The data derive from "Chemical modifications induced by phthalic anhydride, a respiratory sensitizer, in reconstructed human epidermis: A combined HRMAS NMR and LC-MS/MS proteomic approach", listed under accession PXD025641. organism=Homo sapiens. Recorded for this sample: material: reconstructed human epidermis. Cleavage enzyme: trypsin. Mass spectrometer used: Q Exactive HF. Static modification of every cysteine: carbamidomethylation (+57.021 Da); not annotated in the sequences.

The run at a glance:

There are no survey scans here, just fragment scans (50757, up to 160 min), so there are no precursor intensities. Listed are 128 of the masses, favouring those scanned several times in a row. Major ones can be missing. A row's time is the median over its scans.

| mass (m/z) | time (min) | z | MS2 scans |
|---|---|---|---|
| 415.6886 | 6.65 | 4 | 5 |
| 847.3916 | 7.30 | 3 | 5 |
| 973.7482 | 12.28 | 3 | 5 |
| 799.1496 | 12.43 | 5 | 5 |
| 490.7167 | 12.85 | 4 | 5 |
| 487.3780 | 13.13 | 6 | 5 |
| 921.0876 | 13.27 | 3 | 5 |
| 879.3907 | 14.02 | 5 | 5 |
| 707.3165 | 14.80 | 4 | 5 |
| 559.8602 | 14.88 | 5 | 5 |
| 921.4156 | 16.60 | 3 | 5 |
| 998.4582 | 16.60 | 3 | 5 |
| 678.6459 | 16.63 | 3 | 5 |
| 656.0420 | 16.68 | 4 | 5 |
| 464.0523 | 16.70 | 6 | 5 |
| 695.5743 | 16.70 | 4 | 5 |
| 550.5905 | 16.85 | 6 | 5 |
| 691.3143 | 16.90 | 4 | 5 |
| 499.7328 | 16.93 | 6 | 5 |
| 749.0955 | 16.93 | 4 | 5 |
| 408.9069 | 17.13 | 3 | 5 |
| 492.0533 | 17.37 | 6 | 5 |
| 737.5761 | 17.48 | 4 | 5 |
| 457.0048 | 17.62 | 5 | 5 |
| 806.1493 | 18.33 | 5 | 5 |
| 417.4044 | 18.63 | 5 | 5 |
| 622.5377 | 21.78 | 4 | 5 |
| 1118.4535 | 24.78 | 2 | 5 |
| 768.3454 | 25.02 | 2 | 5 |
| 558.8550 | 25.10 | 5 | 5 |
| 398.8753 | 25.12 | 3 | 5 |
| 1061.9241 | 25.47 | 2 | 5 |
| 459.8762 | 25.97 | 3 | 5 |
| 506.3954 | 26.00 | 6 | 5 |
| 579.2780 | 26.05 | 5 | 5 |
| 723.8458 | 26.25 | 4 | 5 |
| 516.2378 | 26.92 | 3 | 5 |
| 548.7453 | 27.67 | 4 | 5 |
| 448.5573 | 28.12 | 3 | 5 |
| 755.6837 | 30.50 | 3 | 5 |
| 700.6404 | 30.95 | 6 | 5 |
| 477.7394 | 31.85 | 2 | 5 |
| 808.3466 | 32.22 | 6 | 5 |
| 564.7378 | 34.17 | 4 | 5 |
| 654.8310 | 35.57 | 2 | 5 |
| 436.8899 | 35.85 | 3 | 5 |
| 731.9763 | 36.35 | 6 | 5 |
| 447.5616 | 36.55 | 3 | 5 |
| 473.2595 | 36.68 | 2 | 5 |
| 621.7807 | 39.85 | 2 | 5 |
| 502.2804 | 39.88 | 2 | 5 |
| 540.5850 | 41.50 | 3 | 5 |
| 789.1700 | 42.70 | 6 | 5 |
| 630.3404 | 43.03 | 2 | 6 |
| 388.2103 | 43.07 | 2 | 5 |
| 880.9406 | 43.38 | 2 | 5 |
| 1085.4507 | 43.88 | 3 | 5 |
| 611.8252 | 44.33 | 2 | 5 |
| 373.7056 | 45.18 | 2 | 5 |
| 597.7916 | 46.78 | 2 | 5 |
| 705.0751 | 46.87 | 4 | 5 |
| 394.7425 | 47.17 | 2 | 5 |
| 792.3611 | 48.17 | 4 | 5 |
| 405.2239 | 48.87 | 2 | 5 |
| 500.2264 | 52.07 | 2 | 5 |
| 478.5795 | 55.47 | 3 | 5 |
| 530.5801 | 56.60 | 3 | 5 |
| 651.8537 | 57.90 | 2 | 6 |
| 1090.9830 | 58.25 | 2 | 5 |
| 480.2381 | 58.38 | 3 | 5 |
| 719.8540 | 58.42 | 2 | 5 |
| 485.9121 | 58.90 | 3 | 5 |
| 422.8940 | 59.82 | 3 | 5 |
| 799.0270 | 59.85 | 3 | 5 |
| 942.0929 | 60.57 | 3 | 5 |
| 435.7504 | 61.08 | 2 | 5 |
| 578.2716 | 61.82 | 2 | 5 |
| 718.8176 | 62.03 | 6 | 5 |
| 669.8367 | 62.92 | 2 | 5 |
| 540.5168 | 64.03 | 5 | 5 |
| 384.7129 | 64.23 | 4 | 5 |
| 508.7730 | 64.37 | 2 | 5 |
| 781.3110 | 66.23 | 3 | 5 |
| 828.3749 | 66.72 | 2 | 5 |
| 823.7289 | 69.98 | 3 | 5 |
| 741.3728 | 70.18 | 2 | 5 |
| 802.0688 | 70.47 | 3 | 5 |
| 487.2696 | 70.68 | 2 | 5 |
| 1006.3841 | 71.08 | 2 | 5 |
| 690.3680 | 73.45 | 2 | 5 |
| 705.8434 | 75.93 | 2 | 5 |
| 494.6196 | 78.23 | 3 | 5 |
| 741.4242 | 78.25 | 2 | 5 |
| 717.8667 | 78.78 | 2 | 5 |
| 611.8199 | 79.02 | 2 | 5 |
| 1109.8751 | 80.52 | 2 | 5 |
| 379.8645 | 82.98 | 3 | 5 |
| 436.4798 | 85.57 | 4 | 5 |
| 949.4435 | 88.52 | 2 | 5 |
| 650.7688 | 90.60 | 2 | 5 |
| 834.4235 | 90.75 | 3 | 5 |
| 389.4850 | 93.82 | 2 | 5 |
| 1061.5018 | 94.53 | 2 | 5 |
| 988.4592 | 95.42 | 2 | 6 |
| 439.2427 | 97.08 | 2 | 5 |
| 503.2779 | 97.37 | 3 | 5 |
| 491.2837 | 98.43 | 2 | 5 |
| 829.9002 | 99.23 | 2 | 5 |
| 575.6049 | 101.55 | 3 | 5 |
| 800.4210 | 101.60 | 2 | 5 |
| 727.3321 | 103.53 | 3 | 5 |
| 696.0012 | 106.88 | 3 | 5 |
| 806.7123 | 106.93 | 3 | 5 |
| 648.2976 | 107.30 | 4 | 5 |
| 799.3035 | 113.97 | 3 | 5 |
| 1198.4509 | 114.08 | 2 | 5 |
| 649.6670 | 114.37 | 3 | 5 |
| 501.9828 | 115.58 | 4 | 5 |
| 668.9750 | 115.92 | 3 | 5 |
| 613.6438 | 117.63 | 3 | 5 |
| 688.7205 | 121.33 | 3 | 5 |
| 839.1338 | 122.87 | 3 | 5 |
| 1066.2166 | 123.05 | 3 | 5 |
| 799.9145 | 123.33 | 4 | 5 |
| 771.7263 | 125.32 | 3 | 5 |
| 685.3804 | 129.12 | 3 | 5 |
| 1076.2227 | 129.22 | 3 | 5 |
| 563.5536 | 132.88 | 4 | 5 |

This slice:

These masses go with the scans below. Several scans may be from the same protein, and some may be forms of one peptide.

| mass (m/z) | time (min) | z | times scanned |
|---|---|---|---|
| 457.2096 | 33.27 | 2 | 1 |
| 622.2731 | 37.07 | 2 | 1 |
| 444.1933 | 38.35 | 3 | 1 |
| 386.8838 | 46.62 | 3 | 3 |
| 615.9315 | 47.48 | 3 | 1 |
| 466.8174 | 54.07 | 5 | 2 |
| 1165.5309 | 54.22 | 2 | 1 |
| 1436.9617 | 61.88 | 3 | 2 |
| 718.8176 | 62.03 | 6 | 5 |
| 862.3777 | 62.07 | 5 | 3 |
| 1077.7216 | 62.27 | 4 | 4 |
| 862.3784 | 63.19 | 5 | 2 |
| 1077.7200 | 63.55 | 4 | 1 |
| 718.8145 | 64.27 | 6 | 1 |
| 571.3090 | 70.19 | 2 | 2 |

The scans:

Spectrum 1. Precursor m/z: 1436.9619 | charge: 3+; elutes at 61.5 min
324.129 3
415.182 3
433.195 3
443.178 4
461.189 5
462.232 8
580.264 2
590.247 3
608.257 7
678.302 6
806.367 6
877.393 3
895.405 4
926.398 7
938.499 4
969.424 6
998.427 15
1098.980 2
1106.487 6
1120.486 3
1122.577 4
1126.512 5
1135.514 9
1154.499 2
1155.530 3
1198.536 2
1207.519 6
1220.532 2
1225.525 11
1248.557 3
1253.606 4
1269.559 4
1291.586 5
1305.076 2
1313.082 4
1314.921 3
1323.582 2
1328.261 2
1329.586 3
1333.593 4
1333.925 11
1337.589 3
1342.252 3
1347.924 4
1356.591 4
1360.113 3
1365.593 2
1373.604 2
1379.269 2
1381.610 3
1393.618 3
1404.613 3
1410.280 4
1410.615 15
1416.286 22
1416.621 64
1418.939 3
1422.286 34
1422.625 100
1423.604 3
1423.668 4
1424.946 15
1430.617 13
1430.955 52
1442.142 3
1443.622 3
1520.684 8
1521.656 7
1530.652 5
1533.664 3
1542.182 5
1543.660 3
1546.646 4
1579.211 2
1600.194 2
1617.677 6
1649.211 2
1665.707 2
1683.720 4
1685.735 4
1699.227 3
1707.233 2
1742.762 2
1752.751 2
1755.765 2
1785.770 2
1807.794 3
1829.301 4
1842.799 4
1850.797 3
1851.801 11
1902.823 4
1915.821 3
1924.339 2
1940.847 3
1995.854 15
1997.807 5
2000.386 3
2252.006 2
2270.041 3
Peak identities:
462.232 → y4+
678.302 → y6+ +SE
806.367 → y7+ +Q
969.424 → y8+ +Y
1106.487 → y9+ +H
1269.559 → y10+ +Y
1356.591 → y11+ +S
1443.622 → y12+ +S
1530.652 → y13+ +S
1617.677 → y14+ +S
1851.801 → y16+ +PH
926.398 → y16++
1995.854 → y18+ +GS
998.427 → y18++
1313.082 → y24++
1381.610 → y25++ +H
1542.182 → y28++ +SAY
1707.233 → y31++ +SQD
1850.797 → y34++ +SSL
1924.339 → y35++ +F
1347.924 → y37+++ +GH
1393.618 → y38+++ +H
324.129 → b3+ +EHG
461.189 → b4+ +H
608.257 → b5+ +F
895.405 → b8+ +SSL
1225.525 → b11+ +SQD
1546.646 → b14+ +SAY
1683.720 → b15+ +H
1940.847 → b18+ +SGI
1533.664 → y28-NH3++
1915.821 → y35-NH3++
443.178 → b4-H2O+
590.247 → b5-H2O+
877.393 → b8-H2O+
1207.519 → b11-H2O+
1365.593 → b13-H2O+
1665.707 → b15-H2O+
1752.751 → b16-H2O+
1220.532 → b23-NH3++
1337.589 → b25-NH3++
1742.762 → b32-H2O++
433.195 → a4+
580.264 → a5+
1430.617 → precursor-H2O+++
1430.955 → precursor-NH3+++
Ranking:
* EHGHFSSLSQDSAYHSGIQ(deam)SRGSPHSSSSYHYQSEGTER picked at isotope +1: very likely

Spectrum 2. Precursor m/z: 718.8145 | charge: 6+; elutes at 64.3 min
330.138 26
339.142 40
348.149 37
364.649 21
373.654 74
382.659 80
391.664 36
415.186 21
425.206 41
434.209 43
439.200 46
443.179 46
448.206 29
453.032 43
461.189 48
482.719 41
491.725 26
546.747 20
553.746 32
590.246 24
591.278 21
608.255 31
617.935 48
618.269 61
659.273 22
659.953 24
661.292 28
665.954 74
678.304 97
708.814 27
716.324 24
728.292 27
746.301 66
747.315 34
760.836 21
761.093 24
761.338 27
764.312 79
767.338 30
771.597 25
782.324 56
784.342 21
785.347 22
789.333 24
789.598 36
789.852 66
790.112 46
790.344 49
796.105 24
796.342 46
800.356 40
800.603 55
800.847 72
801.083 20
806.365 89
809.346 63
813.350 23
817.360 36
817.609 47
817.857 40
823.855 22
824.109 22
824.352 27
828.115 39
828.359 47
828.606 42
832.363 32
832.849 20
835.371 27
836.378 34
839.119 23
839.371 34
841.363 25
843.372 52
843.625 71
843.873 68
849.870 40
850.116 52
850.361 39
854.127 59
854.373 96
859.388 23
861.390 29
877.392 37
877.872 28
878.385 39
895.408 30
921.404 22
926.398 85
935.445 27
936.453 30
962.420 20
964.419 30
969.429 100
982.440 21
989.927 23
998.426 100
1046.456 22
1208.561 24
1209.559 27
Peak identities:
591.278 → y5+
678.304 → y6+ +S
806.365 → y7+ +Q
969.429 → y8+ +Y
553.746 → y9++ +H
809.346 → y14++
877.872 → y15++ +H
926.398 → y16++ +P
617.935 → y16+++
998.426 → y18++ +GS
665.954 → y18+++
921.404 → y25+++
461.189 → b4+
608.255 → b5+ +F
348.149 → b6++ +S
782.324 → b7+ +S
391.664 → b7++
895.408 → b8+ +L
448.206 → b8++
982.440 → b9+ +S
491.725 → b9++
789.333 → y7-NH3+
443.179 → b4-H2O+
590.246 → b5-H2O+
339.142 → b6-H2O++
764.312 → b7-H2O+
382.659 → b7-H2O++
877.392 → b8-H2O+
439.200 → b8-H2O++
964.419 → b9-H2O+
482.719 → b9-H2O++
546.747 → b10-H2O++
962.420 → b18-NH3++
618.269 → y16+++ isotope
Ranking:
* EHGHFSSLSQDSAYHSGIQSR(cit)GSPHSSSSYHYQSEGTER: long shot
* EHGHFSSLSQDSAYHSGIQSRGSPHSSSSYHYQSEGTER picked at isotope +1: long shot

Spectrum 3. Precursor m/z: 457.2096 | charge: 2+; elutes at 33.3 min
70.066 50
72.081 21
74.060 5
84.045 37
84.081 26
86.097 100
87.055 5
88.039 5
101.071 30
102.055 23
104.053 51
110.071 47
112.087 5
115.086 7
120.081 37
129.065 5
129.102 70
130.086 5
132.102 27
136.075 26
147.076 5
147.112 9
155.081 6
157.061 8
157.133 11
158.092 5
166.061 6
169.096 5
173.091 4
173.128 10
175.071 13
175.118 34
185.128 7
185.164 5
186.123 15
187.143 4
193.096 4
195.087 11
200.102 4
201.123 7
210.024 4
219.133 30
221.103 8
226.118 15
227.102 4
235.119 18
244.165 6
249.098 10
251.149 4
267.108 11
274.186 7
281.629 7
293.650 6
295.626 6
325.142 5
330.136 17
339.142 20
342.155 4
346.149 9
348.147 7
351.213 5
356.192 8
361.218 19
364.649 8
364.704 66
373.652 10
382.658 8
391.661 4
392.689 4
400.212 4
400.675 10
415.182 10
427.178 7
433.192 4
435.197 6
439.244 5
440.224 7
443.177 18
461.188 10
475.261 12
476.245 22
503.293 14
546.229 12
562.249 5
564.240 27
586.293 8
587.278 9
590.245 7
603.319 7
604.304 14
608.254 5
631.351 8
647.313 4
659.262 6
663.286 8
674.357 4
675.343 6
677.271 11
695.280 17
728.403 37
Peak identities:
132.102 → y1+ +L
219.133 → y2+ +S
647.313 → y6+
392.689 → y7++ +H
267.108 → b2+ +EH
461.188 → b4+ +GH
608.254 → b5+ +F
348.147 → b6++ +S
391.661 → b7++ +S
201.123 → y2-H2O+
249.098 → b2-H2O+
443.177 → b4-H2O+
590.245 → b5-H2O+
295.626 → b5-H2O++
677.271 → b6-H2O+
339.142 → b6-H2O++
382.658 → b7-H2O++
102.055 → a1+
433.192 → a4+
342.155 → int(GHF)
84.045 → imm(E-H2O)
86.097 → imm(L/I)
110.071 → imm(H)
120.081 → imm(F)
Ranking:
* EHGHFSSL: near certain

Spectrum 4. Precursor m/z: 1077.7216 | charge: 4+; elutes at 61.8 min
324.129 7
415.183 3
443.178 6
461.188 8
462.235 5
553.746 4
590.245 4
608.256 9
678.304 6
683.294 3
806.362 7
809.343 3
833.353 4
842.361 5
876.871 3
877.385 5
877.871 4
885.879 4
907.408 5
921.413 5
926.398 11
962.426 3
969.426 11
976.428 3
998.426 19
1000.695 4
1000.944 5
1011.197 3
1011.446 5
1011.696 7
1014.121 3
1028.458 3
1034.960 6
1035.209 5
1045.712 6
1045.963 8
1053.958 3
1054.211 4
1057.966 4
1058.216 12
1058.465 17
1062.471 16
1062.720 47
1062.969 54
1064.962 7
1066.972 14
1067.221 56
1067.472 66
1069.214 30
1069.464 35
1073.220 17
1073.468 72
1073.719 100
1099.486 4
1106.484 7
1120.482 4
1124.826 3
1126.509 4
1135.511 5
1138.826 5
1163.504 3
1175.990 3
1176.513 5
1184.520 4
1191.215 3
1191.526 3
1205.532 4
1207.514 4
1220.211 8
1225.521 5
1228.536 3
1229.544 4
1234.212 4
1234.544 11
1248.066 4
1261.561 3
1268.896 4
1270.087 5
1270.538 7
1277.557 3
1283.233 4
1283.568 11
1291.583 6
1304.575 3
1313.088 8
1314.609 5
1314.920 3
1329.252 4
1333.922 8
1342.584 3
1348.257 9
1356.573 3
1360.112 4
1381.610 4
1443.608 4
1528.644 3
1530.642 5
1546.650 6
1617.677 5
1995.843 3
Peak identities:
462.235 → y4+
678.304 → y6+ +SE
806.362 → y7+ +Q
969.426 → y8+ +Y
1106.484 → y9+ +H
553.746 → y9++
1356.573 → y11+ +SY
1443.608 → y12+ +S
1530.642 → y13+ +S
1617.677 → y14+ +S
809.343 → y14++
877.871 → y15++ +H
926.398 → y16++ +P
1995.843 → y18+ +GS
998.426 → y18++
1120.482 → y20++ +SR(cit)
1184.520 → y21++ +Q
1313.088 → y24++ +SGI
1381.610 → y25++ +H
921.413 → y25+++
1028.458 → y28+++ +SAY
1234.212 → y34+++
1283.233 → y35+++ +F
1011.197 → y37++++ +GH
324.129 → b3+ +EHG
461.188 → b4+ +H
608.256 → b5+ +F
1225.521 → b11+
1546.650 → b14+ +SAY
842.361 → b15++ +H
885.879 → b16++ +S
1034.960 → b19++ +GIQ
1175.990 → y21-NH3++
1304.575 → y24-NH3++
443.178 → b4-H2O+
590.245 → b5-H2O+
1207.514 → b11-H2O+
683.294 → b13-H2O++
1528.644 → b14-H2O+
833.353 → b15-H2O++
876.871 → b16-H2O++
1069.464 → b20-H2O++
1176.513 → b22-H2O++
1073.220 → precursor-H2O++++
1073.468 → precursor-NH3++++
1011.446 → y37++++ isotope
1011.696 → y37++++ 2nd isotope
1073.719 → precursor-NH3++++ isotope
1234.544 → y34+++ isotope
1283.568 → y35+++ isotope
Ranking:
* EHGHFSSLSQDSAYHSGIQSR(cit)GSPHSSSSYHYQSEGTER: very likely

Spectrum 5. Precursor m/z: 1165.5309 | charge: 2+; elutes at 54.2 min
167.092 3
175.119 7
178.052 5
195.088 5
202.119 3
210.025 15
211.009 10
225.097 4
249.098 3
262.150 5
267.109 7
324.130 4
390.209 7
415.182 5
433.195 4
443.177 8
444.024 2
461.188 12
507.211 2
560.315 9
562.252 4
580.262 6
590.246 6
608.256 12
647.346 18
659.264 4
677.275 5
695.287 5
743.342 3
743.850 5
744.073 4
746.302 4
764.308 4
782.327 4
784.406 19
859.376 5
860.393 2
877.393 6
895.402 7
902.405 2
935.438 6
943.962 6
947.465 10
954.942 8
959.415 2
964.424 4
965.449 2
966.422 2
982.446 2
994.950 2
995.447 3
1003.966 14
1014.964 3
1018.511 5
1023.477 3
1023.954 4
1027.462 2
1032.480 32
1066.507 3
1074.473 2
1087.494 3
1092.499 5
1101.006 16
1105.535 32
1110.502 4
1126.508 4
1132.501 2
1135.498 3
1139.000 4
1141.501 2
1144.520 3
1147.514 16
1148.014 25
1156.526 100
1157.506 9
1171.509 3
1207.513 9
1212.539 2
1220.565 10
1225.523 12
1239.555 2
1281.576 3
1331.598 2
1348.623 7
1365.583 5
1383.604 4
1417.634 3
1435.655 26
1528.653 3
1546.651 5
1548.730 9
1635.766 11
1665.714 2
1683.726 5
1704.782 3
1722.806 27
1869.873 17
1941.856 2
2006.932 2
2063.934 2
Relative to scan 3, this peptide measures about 1416.64 Da heavier. Recurring here: scan 3's b2+, b4+ and b5+. Shifted by that mass, divided by the ion's charge: scan 3's y1+ to 1548.730 (y14+ here), y2+ to 1635.766 (y15+ here), y6+ to 2063.934 (y19+ here), y7++ to 1101.006 (y20++ here).
Peak identities:
175.119 → y1+ +R
262.150 → y2+ +S
390.209 → y3+ +Q
560.315 → y5+ +GI
647.346 → y6+ +S
784.406 → y7+ +H
947.465 → y8+ +Y
1018.511 → y9+ +A
1105.535 → y10+ +S
1220.565 → y11+ +D
1348.623 → y12+ +Q
1435.655 → y13+ +S
1548.730 → y14+ +L
1635.766 → y15+ +S
1722.806 → y16+ +S
1869.873 → y17+ +F
935.438 → y17++
2006.932 → y18+ +H
1003.966 → y18++
2063.934 → y19+ +G
1032.480 → y19++
1101.006 → y20++ +H
267.109 → b2+ +EH
324.130 → b3+ +G
461.188 → b4+ +H
608.256 → b5+ +F
695.287 → b6+ +S
782.327 → b7+ +S
895.402 → b8+ +L
982.446 → b9+ +S
1110.502 → b10+ +Q
1225.523 → b11+ +D
1546.651 → b14+ +SAY
1683.726 → b15+ +H
1331.598 → y12-NH3+
1417.634 → y13-H2O+
1704.782 → y16-H2O+
995.447 → y18-NH3++
1023.477 → y19-H2O++
249.098 → b2-H2O+
443.177 → b4-H2O+
590.246 → b5-H2O+
677.275 → b6-H2O+
764.308 → b7-H2O+
877.393 → b8-H2O+
964.424 → b9-H2O+
1207.513 → b11-H2O+
1365.583 → b13-H2O+
1528.653 → b14-H2O+
1665.714 → b15-H2O+
433.195 → a4+
580.262 → a5+
1156.526 → precursor-H2O++
167.092 → int(HG-CO)
195.088 → int(HG)
225.097 → int(HS)
Ranking:
* EHGHFSSLSQDSAYHSGIQSR: near certain

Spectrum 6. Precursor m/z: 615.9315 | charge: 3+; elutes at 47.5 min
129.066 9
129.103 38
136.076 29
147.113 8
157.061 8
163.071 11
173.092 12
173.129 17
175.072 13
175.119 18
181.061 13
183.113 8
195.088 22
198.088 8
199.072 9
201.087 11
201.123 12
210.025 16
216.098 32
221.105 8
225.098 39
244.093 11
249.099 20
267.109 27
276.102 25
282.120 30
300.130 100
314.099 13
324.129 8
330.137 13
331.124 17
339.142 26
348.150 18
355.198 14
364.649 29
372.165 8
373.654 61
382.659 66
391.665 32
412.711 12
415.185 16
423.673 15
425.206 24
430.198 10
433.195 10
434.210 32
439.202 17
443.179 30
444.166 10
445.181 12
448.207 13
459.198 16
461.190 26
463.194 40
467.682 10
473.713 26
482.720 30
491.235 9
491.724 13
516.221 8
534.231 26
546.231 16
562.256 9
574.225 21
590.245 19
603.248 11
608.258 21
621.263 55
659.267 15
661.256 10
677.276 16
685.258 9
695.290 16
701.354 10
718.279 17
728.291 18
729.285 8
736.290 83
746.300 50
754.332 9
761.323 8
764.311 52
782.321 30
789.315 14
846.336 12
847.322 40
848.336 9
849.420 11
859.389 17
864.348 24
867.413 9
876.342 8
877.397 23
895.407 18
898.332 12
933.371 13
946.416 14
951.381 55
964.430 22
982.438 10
Compared with scan 5, the neutral mass is about 484.27 Da lighter. Shared peaks include that scan's b2+, b3+, b4+, b5+, b6+, b7+, b8+ and b9+. Moved by the same mass: that scan's y6+ to 163.071 (y2+ here), y7+ to 300.130 (y3+ here), y8+ to 463.194 (y4+ here), y9+ to 534.231 (y5+ here), y10+ to 621.263 (y6+ here).
Peak identities:
163.071 → y2+ +SG
300.130 → y3+ +H
463.194 → y4+ +Y
534.231 → y5+ +A
621.263 → y6+ +S
736.290 → y7+ +D
864.348 → y8+ +Q
951.381 → y9+ +S
267.109 → b2+ +EH
324.129 → b3+ +G
461.190 → b4+ +H
608.258 → b5+ +F
695.290 → b6+ +S
348.150 → b6++
782.321 → b7+ +S
391.665 → b7++
895.407 → b8+ +L
448.207 → b8++
982.438 → b9+ +S
491.724 → b9++
282.120 → y3-H2O+
445.181 → y4-H2O+
516.221 → y5-H2O+
603.248 → y6-H2O+
718.279 → y7-H2O+
846.336 → y8-H2O+
847.322 → y8-NH3+
423.673 → y8-H2O++
933.371 → y9-H2O+
467.682 → y9-NH3++
249.099 → b2-H2O+
443.179 → b4-H2O+
590.245 → b5-H2O+
677.276 → b6-H2O+
339.142 → b6-H2O++
764.311 → b7-H2O+
382.659 → b7-H2O++
877.397 → b8-H2O+
439.202 → b8-H2O++
964.430 → b9-H2O+
482.720 → b9-H2O++
433.195 → a4+
754.332 → a7+
867.413 → a8+
157.061 → int(SS-H2O)
173.129 → int(SL-CO)
175.072 → int(SS)
183.113 → int(SL-H2O)
195.088 → int(HG)
198.088 → int(SQ-H2O)
201.123 → int(SL)
216.098 → int(SQ)
225.098 → int(HS)
244.093 → int(QD)
331.124 → int(SQD)
372.165 → int(HFS)
459.198 → int(HFSS)
136.076 → imm(Y)
Ranking:
* EHGHFSSLSQDSAYHSG: near certain

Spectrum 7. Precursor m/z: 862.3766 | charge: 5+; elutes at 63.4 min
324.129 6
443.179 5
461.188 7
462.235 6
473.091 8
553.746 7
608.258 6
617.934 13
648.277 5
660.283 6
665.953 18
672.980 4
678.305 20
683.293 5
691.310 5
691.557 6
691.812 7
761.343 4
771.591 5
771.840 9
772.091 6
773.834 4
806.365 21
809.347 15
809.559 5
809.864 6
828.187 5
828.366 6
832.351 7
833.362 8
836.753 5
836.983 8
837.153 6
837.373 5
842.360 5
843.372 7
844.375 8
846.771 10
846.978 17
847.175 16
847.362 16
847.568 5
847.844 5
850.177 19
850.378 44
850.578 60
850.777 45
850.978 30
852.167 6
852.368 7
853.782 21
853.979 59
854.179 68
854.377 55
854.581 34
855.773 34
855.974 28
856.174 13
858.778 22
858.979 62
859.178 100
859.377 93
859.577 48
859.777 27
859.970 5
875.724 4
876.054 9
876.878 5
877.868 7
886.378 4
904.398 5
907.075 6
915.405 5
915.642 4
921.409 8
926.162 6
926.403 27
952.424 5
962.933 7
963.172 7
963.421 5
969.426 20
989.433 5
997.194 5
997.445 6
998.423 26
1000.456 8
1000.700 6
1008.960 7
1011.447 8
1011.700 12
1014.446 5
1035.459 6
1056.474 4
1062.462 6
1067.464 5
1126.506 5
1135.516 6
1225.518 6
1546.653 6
The same neutral mass as scan 4, in a different charge state, but 2 min later. Shared peaks include that scan's y7+, y8+, y9++, y14++, y15++, y16++, y18++ and y25+++.
Peak identities:
462.235 → y4+
678.305 → y6+ +SE
806.365 → y7+ +Q
969.426 → y8+ +Y
553.746 → y9++ +H
809.347 → y14++
877.868 → y15++ +H
926.403 → y16++ +P
617.934 → y16+++
998.423 → y18++ +GS
665.953 → y18+++
875.724 → y24+++
921.409 → y25+++ +H
324.129 → b3+ +EHG
461.188 → b4+ +H
608.258 → b5+ +F
1225.518 → b11+
1546.653 → b14+ +SAY
773.834 → b14++
842.360 → b15++ +H
443.179 → b4-H2O+
683.293 → b13-H2O++
833.362 → b15-H2O++
876.878 → b16-H2O++
858.778 → precursor-H2O^5
858.979 → precursor-NH3^5
859.178 → precursor-NH3^5 isotope
859.377 → precursor-NH3^5 2nd isotope
859.577 → precursor-NH3^5 3rd isotope
876.054 → y24+++ isotope
Ranking:
* EHGHFSSLSQDSAYHSGIQSR(cit)GSPHSSSSYHYQSEGTER: toss-up
* EHGHFSSLSQDSAYHSGIQ(deam)SRGSPHSSSSYHYQSEGTER: long shot
* EHGHFSSLSQDSAYHSGIQSRGSPHSSSSYHYQSEGTER picked at isotope +1: long shot

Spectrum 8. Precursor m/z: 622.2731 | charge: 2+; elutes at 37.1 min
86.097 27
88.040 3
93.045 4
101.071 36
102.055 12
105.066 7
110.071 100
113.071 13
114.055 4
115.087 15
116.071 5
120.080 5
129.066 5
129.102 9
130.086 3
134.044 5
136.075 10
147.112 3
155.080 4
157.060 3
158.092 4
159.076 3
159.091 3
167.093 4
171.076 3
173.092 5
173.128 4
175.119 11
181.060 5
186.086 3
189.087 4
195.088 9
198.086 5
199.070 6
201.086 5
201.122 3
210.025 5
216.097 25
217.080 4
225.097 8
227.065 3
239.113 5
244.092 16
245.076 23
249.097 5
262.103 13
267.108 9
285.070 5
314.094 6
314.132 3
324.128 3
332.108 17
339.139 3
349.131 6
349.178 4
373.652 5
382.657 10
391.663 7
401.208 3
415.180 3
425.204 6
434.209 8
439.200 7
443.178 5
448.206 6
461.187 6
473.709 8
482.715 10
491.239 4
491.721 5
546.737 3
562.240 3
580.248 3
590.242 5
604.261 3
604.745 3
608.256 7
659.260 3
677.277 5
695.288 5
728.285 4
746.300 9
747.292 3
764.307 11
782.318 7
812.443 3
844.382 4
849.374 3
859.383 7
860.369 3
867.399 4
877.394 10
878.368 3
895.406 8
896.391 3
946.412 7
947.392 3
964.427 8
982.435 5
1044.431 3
Relative to scan 3, this peptide measures about 330.13 Da heavier. Shared peaks include scan 3's b2+, b4+, b5+ and b7++.
Peak identities:
134.044 → y1+ +D
262.103 → y2+ +Q
349.131 → y3+ +S
267.108 → b2+ +EH
324.128 → b3+ +G
461.187 → b4+ +H
608.256 → b5+ +F
695.288 → b6+ +S
782.318 → b7+ +S
391.663 → b7++
895.406 → b8+ +L
448.206 → b8++
982.435 → b9+ +S
491.721 → b9++
244.092 → y2-H2O+
245.076 → y2-NH3+
332.108 → y3-NH3+
249.097 → b2-H2O+
443.178 → b4-H2O+
590.242 → b5-H2O+
677.277 → b6-H2O+
339.139 → b6-H2O++
764.307 → b7-H2O+
382.657 → b7-H2O++
877.394 → b8-H2O+
439.200 → b8-H2O++
964.427 → b9-H2O+
482.715 → b9-H2O++
102.055 → a1+
239.113 → a2+
167.093 → int(HG-CO)
173.128 → int(SL-CO)
195.088 → int(HG)
198.086 → int(SQ-H2O)
201.122 → int(SL)
216.097 → int(SQ)
86.097 → imm(L/I)
88.040 → imm(D)
101.071 → imm(Q)
110.071 → imm(H)
120.080 → imm(F)
Ranking:
* EHGHFSSLSQD: near certain

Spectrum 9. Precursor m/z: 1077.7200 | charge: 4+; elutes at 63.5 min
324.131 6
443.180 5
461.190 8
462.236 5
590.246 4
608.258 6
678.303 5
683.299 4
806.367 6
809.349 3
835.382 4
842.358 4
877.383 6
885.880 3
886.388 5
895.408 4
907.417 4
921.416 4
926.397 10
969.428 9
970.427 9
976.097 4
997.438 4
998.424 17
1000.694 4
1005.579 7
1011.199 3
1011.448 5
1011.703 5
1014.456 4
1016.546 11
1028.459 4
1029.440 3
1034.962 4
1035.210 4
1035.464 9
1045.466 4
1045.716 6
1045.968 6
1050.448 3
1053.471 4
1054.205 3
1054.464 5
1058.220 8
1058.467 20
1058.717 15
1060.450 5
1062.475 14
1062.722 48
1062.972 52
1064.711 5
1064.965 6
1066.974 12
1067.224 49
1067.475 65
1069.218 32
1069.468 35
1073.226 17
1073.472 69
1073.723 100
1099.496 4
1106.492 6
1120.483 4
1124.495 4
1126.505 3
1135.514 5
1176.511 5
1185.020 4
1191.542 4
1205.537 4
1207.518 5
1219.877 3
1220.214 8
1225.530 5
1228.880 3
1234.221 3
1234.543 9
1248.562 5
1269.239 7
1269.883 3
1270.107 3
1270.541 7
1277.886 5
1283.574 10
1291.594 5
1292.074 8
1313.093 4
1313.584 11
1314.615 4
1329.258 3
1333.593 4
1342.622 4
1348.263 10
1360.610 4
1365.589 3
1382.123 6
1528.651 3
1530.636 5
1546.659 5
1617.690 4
Peak identities:
462.236 → y4+
678.303 → y6+ +SE
806.367 → y7+ +Q
969.428 → y8+ +Y
1106.492 → y9+ +H
1530.636 → y13+
1617.690 → y14+ +S
809.349 → y14++
926.397 → y16++ +PH
998.424 → y18++ +GS
1120.483 → y20++ +SR(cit)
1313.093 → y24++
921.416 → y25+++ +H
1028.459 → y28+++ +SAY
1234.221 → y34+++
1011.199 → y37++++ +GHF
1045.466 → y38++++ +H
324.131 → b3+ +EHG
461.190 → b4+ +H
608.258 → b5+ +F
895.408 → b8+ +SSL
1225.530 → b11+ +SQD
1546.659 → b14+ +SAY
842.358 → b15++ +H
885.880 → b16++ +S
1034.962 → b19++ +GIQ
443.180 → b4-H2O+
590.246 → b5-H2O+
877.383 → b8-H2O+
1207.518 → b11-H2O+
1365.589 → b13-H2O+
683.299 → b13-H2O++
1528.651 → b14-H2O+
1069.468 → b20-H2O++
1176.511 → b22-H2O++
1073.226 → precursor-H2O++++
1073.472 → precursor-NH3++++
886.388 → b16++ isotope
970.427 → y8+ isotope
1011.448 → y37++++ isotope
1011.703 → y37++++ 2nd isotope
1035.464 → b19++ isotope
1045.716 → y38++++ isotope
1045.968 → y38++++ 2nd isotope
1073.723 → precursor-NH3++++ isotope
1313.584 → y24++ isotope
Ranking:
* EHGHFSSLSQDSAYHSGIQSR(cit)GSPHSSSSYHYQSEGTER: toss-up

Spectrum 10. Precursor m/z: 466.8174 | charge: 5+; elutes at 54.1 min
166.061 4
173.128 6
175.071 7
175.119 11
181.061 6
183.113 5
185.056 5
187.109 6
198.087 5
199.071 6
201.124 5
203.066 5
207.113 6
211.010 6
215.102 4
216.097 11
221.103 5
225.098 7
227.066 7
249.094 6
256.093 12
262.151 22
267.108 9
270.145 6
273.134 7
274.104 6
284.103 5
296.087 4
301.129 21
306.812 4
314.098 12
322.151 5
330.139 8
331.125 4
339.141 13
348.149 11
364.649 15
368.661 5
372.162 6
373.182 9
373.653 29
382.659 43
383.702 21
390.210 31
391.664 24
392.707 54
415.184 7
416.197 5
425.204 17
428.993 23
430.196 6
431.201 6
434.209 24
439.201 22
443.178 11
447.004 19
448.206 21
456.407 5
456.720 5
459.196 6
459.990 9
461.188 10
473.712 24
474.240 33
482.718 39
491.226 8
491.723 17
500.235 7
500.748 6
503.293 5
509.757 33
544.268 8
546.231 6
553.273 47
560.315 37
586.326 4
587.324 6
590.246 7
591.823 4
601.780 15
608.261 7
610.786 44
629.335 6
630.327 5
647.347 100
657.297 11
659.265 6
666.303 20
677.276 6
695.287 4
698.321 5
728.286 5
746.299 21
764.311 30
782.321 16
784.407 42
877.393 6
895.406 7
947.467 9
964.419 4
The same neutral mass as scan 5, at another charge and at about the same time. Shared peaks include that scan's b8+, y1+, y2+, y3+, y5+, y6+, y7+ and y8+.
Peak identities:
175.119 → y1+ +R
262.151 → y2+ +S
390.210 → y3+ +Q
503.293 → y4+ +I
560.315 → y5+ +G
647.347 → y6+ +S
784.407 → y7+ +H
392.707 → y7++
947.467 → y8+ +Y
474.240 → y8++
509.757 → y9++ +A
553.273 → y10++ +S
610.786 → y11++ +D
267.108 → b2+ +EH
461.188 → b4+ +GH
608.261 → b5+ +F
695.287 → b6+ +S
348.149 → b6++
782.321 → b7+ +S
391.664 → b7++
895.406 → b8+ +L
448.206 → b8++
491.723 → b9++ +S
373.182 → y3-NH3+
629.335 → y6-H2O+
630.327 → y6-NH3+
383.702 → y7-H2O++
500.748 → y9-H2O++
544.268 → y10-H2O++
601.780 → y11-H2O++
666.303 → y12-NH3++
443.178 → b4-H2O+
590.246 → b5-H2O+
677.276 → b6-H2O+
339.141 → b6-H2O++
764.311 → b7-H2O+
382.659 → b7-H2O++
877.393 → b8-H2O+
439.201 → b8-H2O++
964.419 → b9-H2O+
482.718 → b9-H2O++
173.128 → int(SL-CO)
175.071 → int(SS)
183.113 → int(SL-H2O)
185.056 → int(DS-H2O)
198.087 → int(SQ-H2O)
201.124 → int(SL)
203.066 → int(DS)
216.097 → int(SQ)
225.098 → int(HS)
256.093 → int(DSA-H2O)
273.134 → int(YH-CO)
274.104 → int(DSA)
301.129 → int(YH)
331.125 → int(SQD)
459.196 → int(HFSS)
Ranking:
* EHGHFSSLSQDSAYHSGIQSR: near certain

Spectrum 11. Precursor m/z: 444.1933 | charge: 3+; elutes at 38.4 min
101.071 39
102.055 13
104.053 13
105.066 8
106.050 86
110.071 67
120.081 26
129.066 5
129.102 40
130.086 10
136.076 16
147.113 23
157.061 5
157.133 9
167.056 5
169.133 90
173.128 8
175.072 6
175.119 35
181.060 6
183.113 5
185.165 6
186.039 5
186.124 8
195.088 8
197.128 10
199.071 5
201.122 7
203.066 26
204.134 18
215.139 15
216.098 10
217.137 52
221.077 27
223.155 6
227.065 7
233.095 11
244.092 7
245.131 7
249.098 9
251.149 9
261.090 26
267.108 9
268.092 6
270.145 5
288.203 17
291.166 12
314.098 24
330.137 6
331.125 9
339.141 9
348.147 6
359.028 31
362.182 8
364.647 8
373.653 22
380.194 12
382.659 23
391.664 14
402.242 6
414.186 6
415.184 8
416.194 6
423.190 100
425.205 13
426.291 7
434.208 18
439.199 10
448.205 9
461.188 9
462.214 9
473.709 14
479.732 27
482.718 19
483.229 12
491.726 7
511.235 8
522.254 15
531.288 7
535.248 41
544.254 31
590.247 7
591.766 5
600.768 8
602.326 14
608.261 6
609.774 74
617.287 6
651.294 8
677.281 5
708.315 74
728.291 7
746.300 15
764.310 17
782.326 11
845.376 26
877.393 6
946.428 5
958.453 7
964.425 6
Relative to scan 8, this peptide measures about 87.03 Da heavier. The peaks in common include that scan's b2+, b4+, b5+, b7+, b7++, b8++ and b9++. Moved by the same mass: that scan's y1+ to 221.077 (y2+ here).
Peak identities:
106.050 → y1+ +S
221.077 → y2+ +D
267.108 → b2+ +EH
461.188 → b4+ +GH
608.261 → b5+ +F
348.147 → b6++ +S
782.326 → b7+ +S
391.664 → b7++
448.205 → b8++ +L
491.726 → b9++ +S
203.066 → y2-H2O+
331.125 → y3-H2O+
249.098 → b2-H2O+
590.247 → b5-H2O+
677.281 → b6-H2O+
339.141 → b6-H2O++
764.310 → b7-H2O+
382.659 → b7-H2O++
877.393 → b8-H2O+
439.199 → b8-H2O++
964.425 → b9-H2O+
482.718 → b9-H2O++
102.055 → a1+
101.071 → imm(Q)
110.071 → imm(H)
120.081 → imm(F)
Ranking:
* EHGHFSSLSQDS: near certain

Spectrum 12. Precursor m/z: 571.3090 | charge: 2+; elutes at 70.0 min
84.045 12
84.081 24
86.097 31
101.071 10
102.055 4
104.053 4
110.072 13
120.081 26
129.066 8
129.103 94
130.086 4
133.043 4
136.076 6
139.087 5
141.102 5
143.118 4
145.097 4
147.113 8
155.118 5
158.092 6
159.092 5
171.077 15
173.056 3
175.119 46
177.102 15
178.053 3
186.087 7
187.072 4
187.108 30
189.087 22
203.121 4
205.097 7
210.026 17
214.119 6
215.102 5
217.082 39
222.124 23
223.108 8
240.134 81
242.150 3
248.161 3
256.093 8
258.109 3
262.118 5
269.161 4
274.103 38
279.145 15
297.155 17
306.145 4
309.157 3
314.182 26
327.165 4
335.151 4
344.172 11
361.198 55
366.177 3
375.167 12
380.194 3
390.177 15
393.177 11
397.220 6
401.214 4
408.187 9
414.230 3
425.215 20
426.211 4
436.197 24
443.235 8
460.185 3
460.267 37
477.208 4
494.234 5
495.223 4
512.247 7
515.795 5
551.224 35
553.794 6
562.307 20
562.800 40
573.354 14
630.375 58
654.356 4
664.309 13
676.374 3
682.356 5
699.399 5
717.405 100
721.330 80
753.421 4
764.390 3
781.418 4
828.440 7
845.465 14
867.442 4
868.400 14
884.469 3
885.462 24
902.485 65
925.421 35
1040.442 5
Peak identities:
175.119 → y1+ +R
361.198 → y2+ +W
460.267 → y3+ +V
573.354 → y4+ +L
630.375 → y5+ +G
717.405 → y6+ +S
845.465 → y7+ +Q
902.485 → y8+ +G
515.795 → y9++ +K
240.134 → b2+ +(pyro)-QK
297.155 → b3+ +G
425.215 → b4+ +Q
512.247 → b5+ +S
682.356 → b7+ +GL
781.418 → b8+ +V
158.092 → y1-NH3+
344.172 → y2-NH3+
699.399 → y6-H2O+
828.440 → y7-NH3+
414.230 → y7-H2O++
884.469 → y8-H2O+
885.462 → y8-NH3+
222.124 → b2-H2O+
223.108 → b2-NH3+
279.145 → b3-H2O+
408.187 → b4-NH3+
494.234 → b5-H2O+
495.223 → b5-NH3+
764.390 → b8-NH3+
84.045 → a1+
269.161 → a3+
397.220 → a4+
654.356 → a7+
753.421 → a8+
562.307 → precursor-H2O++
562.800 → precursor-NH3++
186.087 → int(GQ)
314.182 → int(KGQ)
401.214 → int(KGQS)
84.081 → imm(K-NH3)
86.097 → imm(L/I)
101.071 → imm(Q)
159.092 → imm(W)
Ranking:
* (pyro)-QKGQSGLVWR: near certain
Looks chimeric with: TDGFGIDTCR, 2+, precursor 571.25. Ions: b2+ 217.082, b3+ 274.103, y2+ 335.151, y3+ 436.197, y4+ 551.224, y5+ 664.309, y6+ 721.330, y7+ 868.400, y8+ 925.421, y9+ 1040.442

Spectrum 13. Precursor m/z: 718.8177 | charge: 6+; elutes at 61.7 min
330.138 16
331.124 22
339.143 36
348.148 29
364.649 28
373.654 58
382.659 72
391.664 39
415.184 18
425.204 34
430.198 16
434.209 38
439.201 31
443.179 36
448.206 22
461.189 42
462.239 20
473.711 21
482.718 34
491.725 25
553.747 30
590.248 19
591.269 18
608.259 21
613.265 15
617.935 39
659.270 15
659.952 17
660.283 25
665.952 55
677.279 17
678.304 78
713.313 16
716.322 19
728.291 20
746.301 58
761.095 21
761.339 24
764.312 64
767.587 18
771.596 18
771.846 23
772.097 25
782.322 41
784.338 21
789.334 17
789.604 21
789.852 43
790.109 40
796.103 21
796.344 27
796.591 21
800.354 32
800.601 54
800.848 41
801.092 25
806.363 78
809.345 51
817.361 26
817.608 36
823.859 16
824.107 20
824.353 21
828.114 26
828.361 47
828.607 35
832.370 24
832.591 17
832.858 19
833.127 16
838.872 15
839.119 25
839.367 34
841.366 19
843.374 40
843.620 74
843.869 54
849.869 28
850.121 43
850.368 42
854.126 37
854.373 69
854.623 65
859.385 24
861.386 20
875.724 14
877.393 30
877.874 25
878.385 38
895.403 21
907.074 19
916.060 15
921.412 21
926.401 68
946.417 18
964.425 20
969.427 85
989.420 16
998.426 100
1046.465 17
Peak identities:
591.269 → y5+
678.304 → y6+ +S
806.363 → y7+ +Q
969.427 → y8+ +Y
553.747 → y9++ +H
809.345 → y14++
877.874 → y15++ +H
926.401 → y16++ +P
617.935 → y16+++
998.426 → y18++ +GS
665.952 → y18+++
461.189 → b4+
608.259 → b5+ +F
348.148 → b6++ +S
782.322 → b7+ +S
391.664 → b7++
895.403 → b8+ +L
448.206 → b8++
491.725 → b9++ +S
613.265 → b11++ +QD
789.334 → y7-NH3+
989.420 → y18-H2O++
443.179 → b4-H2O+
590.248 → b5-H2O+
677.279 → b6-H2O+
339.143 → b6-H2O++
764.312 → b7-H2O+
382.659 → b7-H2O++
877.393 → b8-H2O+
439.201 → b8-H2O++
964.425 → b9-H2O+
482.718 → b9-H2O++
331.124 → int(SQD)
Ranking:
* EHGHFSSLSQDSAYHSGIQSRGSPHSSSSYHYQSEGTER picked at isotope +1: likely
* EHGHFSSLSQDSAYHSGIQ(deam)SRGSPHSSSSYHYQSEGTER: long shot
* EHGHFSSLSQ(deam)DSAYHSGIQSRGSPHSSSSYHYQSEGTER: long shot

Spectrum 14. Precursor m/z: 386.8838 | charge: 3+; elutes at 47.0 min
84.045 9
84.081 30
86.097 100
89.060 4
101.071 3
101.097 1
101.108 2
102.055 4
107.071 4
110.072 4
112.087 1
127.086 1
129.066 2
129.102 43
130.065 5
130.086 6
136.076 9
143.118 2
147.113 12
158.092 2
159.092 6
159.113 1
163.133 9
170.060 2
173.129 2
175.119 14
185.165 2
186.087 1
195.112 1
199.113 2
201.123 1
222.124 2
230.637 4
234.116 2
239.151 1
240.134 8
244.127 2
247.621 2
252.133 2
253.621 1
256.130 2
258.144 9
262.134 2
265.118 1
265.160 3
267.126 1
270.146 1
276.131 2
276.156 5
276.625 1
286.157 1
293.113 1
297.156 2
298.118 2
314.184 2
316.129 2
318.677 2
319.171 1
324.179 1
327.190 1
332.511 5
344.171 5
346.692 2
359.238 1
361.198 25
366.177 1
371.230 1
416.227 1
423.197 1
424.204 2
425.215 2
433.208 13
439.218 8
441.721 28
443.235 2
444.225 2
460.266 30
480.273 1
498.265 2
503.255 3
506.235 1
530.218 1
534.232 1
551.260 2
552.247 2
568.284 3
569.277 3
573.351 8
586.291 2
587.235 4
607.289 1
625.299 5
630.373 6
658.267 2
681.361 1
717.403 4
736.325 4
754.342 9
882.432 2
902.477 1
Relative to scan 12, this peptide measures about 17.03 Da heavier. Recurring here: scan 12's y1+, y2+, y3+, y4+, y5+, y6+ and y8+. Moved by the same mass: that scan's b3+ to 314.184.
Peak identities:
175.119 → y1+ +R
361.198 → y2+ +W
460.266 → y3+ +V
230.637 → y3++
573.351 → y4+ +L
630.373 → y5+ +G
717.403 → y6+ +S
902.477 → y8+ +GQ
314.184 → b3+ +QKG
586.291 → b6+ +QSG
158.092 → y1-NH3+
344.171 → y2-NH3+
443.235 → y3-NH3+
222.124 → y3-NH3++
239.151 → b2-H2O+
240.134 → b2-NH3+
297.156 → b3-NH3+
425.215 → b4-NH3+
568.284 → b6-H2O+
681.361 → b7-H2O+
101.071 → a1+
186.087 → int(GQ)
258.144 → int(SGL)
286.157 → int(VW)
84.045 → imm(Q-NH3)
84.081 → imm(K-NH3)
86.097 → imm(L/I)
101.108 → imm(K)
112.087 → imm(R-NH3)
159.092 → imm(W)
Ranking:
* QKGQSGLVWR: near certain

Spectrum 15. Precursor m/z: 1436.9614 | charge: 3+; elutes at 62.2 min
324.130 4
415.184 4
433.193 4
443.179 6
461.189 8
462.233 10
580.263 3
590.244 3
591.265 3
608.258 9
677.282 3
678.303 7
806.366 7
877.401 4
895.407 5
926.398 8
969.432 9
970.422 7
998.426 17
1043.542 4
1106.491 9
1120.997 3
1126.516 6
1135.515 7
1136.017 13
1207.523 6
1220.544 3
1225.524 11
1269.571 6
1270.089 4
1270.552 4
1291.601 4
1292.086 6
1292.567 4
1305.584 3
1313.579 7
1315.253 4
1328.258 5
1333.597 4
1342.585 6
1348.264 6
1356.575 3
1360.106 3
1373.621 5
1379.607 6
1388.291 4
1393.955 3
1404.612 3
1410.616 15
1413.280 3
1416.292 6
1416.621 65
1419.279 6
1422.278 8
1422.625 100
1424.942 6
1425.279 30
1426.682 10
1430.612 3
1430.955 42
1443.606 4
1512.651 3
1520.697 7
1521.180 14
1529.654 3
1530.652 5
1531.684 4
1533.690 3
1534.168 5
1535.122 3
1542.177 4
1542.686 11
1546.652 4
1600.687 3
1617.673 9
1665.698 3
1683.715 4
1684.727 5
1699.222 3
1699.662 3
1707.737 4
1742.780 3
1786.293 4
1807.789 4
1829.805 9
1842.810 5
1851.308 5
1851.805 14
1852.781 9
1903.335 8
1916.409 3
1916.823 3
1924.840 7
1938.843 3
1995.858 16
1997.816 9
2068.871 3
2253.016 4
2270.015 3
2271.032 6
Peak identities:
462.233 → y4+
591.265 → y5+ +E
678.303 → y6+ +S
806.366 → y7+ +Q
969.432 → y8+ +Y
1106.491 → y9+ +H
1269.571 → y10+ +Y
1356.575 → y11+ +S
1443.606 → y12+ +S
1530.652 → y13+ +S
1617.673 → y14+ +S
1851.805 → y16+ +PH
926.398 → y16++
1938.843 → y17+ +S
1995.858 → y18+ +G
998.426 → y18++
1542.177 → y28++
324.130 → b3+ +EHG
461.189 → b4+ +H
608.258 → b5+ +F
895.407 → b8+ +SSL
1225.524 → b11+ +SQD
1546.652 → b14+ +SAY
1683.715 → b15+ +H
1512.651 → y13-H2O+
1533.690 → y28-NH3++
443.179 → b4-H2O+
590.244 → b5-H2O+
677.282 → b6-H2O+
877.401 → b8-H2O+
1207.523 → b11-H2O+
1529.654 → b14-NH3+
1665.698 → b15-H2O+
1220.544 → b23-NH3++
1742.780 → b32-H2O++
433.193 → a4+
580.263 → a5+
1430.612 → precursor-H2O+++
1430.955 → precursor-NH3+++
1542.686 → y28++ isotope
1684.727 → b15+ isotope
Ranking:
* EHGHFSSLSQDSAYHSGIQ(deam)SRGSPHSSSSYHYQSEGTER picked at isotope +1: likely
* EHGHFSSLSQDSAYHSGIQSRGSPHSSSSYHYQSEGTER picked at isotope +2: long shot

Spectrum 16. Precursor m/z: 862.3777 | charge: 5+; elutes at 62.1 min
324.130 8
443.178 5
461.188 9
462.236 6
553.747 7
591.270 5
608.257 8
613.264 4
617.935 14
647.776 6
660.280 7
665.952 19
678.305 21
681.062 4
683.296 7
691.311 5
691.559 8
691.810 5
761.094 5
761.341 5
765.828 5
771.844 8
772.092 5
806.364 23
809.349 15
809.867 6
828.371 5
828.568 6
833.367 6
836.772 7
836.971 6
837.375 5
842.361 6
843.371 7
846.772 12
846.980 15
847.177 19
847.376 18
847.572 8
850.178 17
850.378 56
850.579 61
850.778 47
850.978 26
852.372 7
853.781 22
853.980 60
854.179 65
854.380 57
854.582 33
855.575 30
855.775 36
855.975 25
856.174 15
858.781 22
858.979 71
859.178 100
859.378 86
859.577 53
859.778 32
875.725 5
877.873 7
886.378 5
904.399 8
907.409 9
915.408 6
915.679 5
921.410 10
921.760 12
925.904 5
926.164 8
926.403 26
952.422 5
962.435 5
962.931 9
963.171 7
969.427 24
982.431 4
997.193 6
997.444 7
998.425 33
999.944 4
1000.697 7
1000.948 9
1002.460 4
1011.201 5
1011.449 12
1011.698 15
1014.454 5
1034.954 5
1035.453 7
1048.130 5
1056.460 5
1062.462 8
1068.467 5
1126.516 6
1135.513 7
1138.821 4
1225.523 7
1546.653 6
Same neutral mass as scan 4, at another charge and at about the same time. A modification may sit on another residue here, which would move the fragments between the two sites. Recurring here: scan 4's y7+, y8+, y9++, y14++, y15++, y16++, y18++ and y25+++.
Peak identities:
591.270 → y5+
678.305 → y6+ +S
806.364 → y7+ +Q
969.427 → y8+ +Y
553.747 → y9++ +H
765.828 → y13++
809.349 → y14++ +S
877.873 → y15++ +H
926.403 → y16++ +P
617.935 → y16+++
998.425 → y18++ +GS
665.952 → y18+++
875.725 → y24+++
921.410 → y25+++ +H
324.130 → b3+ +EHG
461.188 → b4+ +H
608.257 → b5+ +F
982.431 → b9+
1225.523 → b11+ +QD
613.264 → b11++
1546.653 → b14+ +SAY
842.361 → b15++ +H
1035.453 → b19++
443.178 → b4-H2O+
647.776 → b12-H2O++
683.296 → b13-H2O++
858.781 → precursor-H2O^5
858.979 → precursor-NH3^5
859.178 → precursor-NH3^5 isotope
859.378 → precursor-NH3^5 2nd isotope
859.577 → precursor-NH3^5 3rd isotope
Ranking:
* EHGHFSSLSQDSAYHSGIQ(deam)SRGSPHSSSSYHYQSEGTER: toss-up
* EHGHFSSLSQDSAYHSGIQSRGSPHSSSSYHYQSEGTER picked at isotope +1: long shot

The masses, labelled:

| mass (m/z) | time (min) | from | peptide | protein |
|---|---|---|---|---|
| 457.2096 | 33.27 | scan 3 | EHGHFSSL | FLG |
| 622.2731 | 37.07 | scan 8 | EHGHFSSLSQD | FLG |
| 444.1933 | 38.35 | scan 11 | EHGHFSSLSQDS | FLG |
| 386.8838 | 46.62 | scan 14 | QKGQSGLVWR | FLG |
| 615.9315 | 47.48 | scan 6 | EHGHFSSLSQDSAYHSG | FLG |
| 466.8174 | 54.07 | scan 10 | EHGHFSSLSQDSAYHSGIQSR | FLG |
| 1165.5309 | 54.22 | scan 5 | EHGHFSSLSQDSAYHSGIQSR | FLG |
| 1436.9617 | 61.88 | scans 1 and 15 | EHGHFSSLSQDSAYHSGIQ(deam)SRGSPHSSSSYHYQSEGTER picked at isotope +1 | FLG |
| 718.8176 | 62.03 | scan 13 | EHGHFSSLSQDSAYHSGIQSRGSPHSSSSYHYQSEGTER picked at isotope +1 (uncertain) | FLG |
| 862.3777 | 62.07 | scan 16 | EHGHFSSLSQDSAYHSGIQ(deam)SRGSPHSSSSYHYQSEGTER (uncertain) | FLG |
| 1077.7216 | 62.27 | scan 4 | EHGHFSSLSQDSAYHSGIQSR(cit)GSPHSSSSYHYQSEGTER | FLG |
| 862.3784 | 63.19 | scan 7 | EHGHFSSLSQDSAYHSGIQSR(cit)GSPHSSSSYHYQSEGTER (modification uncertain) | FLG |
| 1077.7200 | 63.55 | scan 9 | EHGHFSSLSQDSAYHSGIQSR(cit)GSPHSSSSYHYQSEGTER (only a guess) | FLG, if the peptide is right |
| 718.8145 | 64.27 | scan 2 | EHGHFSSLSQDSAYHSGIQSR(cit)GSPHSSSSYHYQSEGTER (only a guess) | FLG, if the peptide is right |
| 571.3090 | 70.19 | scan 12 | (pyro)-QKGQSGLVWR | FLG |

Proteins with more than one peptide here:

- Scans 1, 3, 4, 5, 6, 7, 8, 10, 11, 12, 13, 14, 15 and 16: 7 peptides of Filaggrin (FLG, P20930). These scans cover residues 3927-3975 of its 4061 residues. Scans 2 and 9 may belong here too.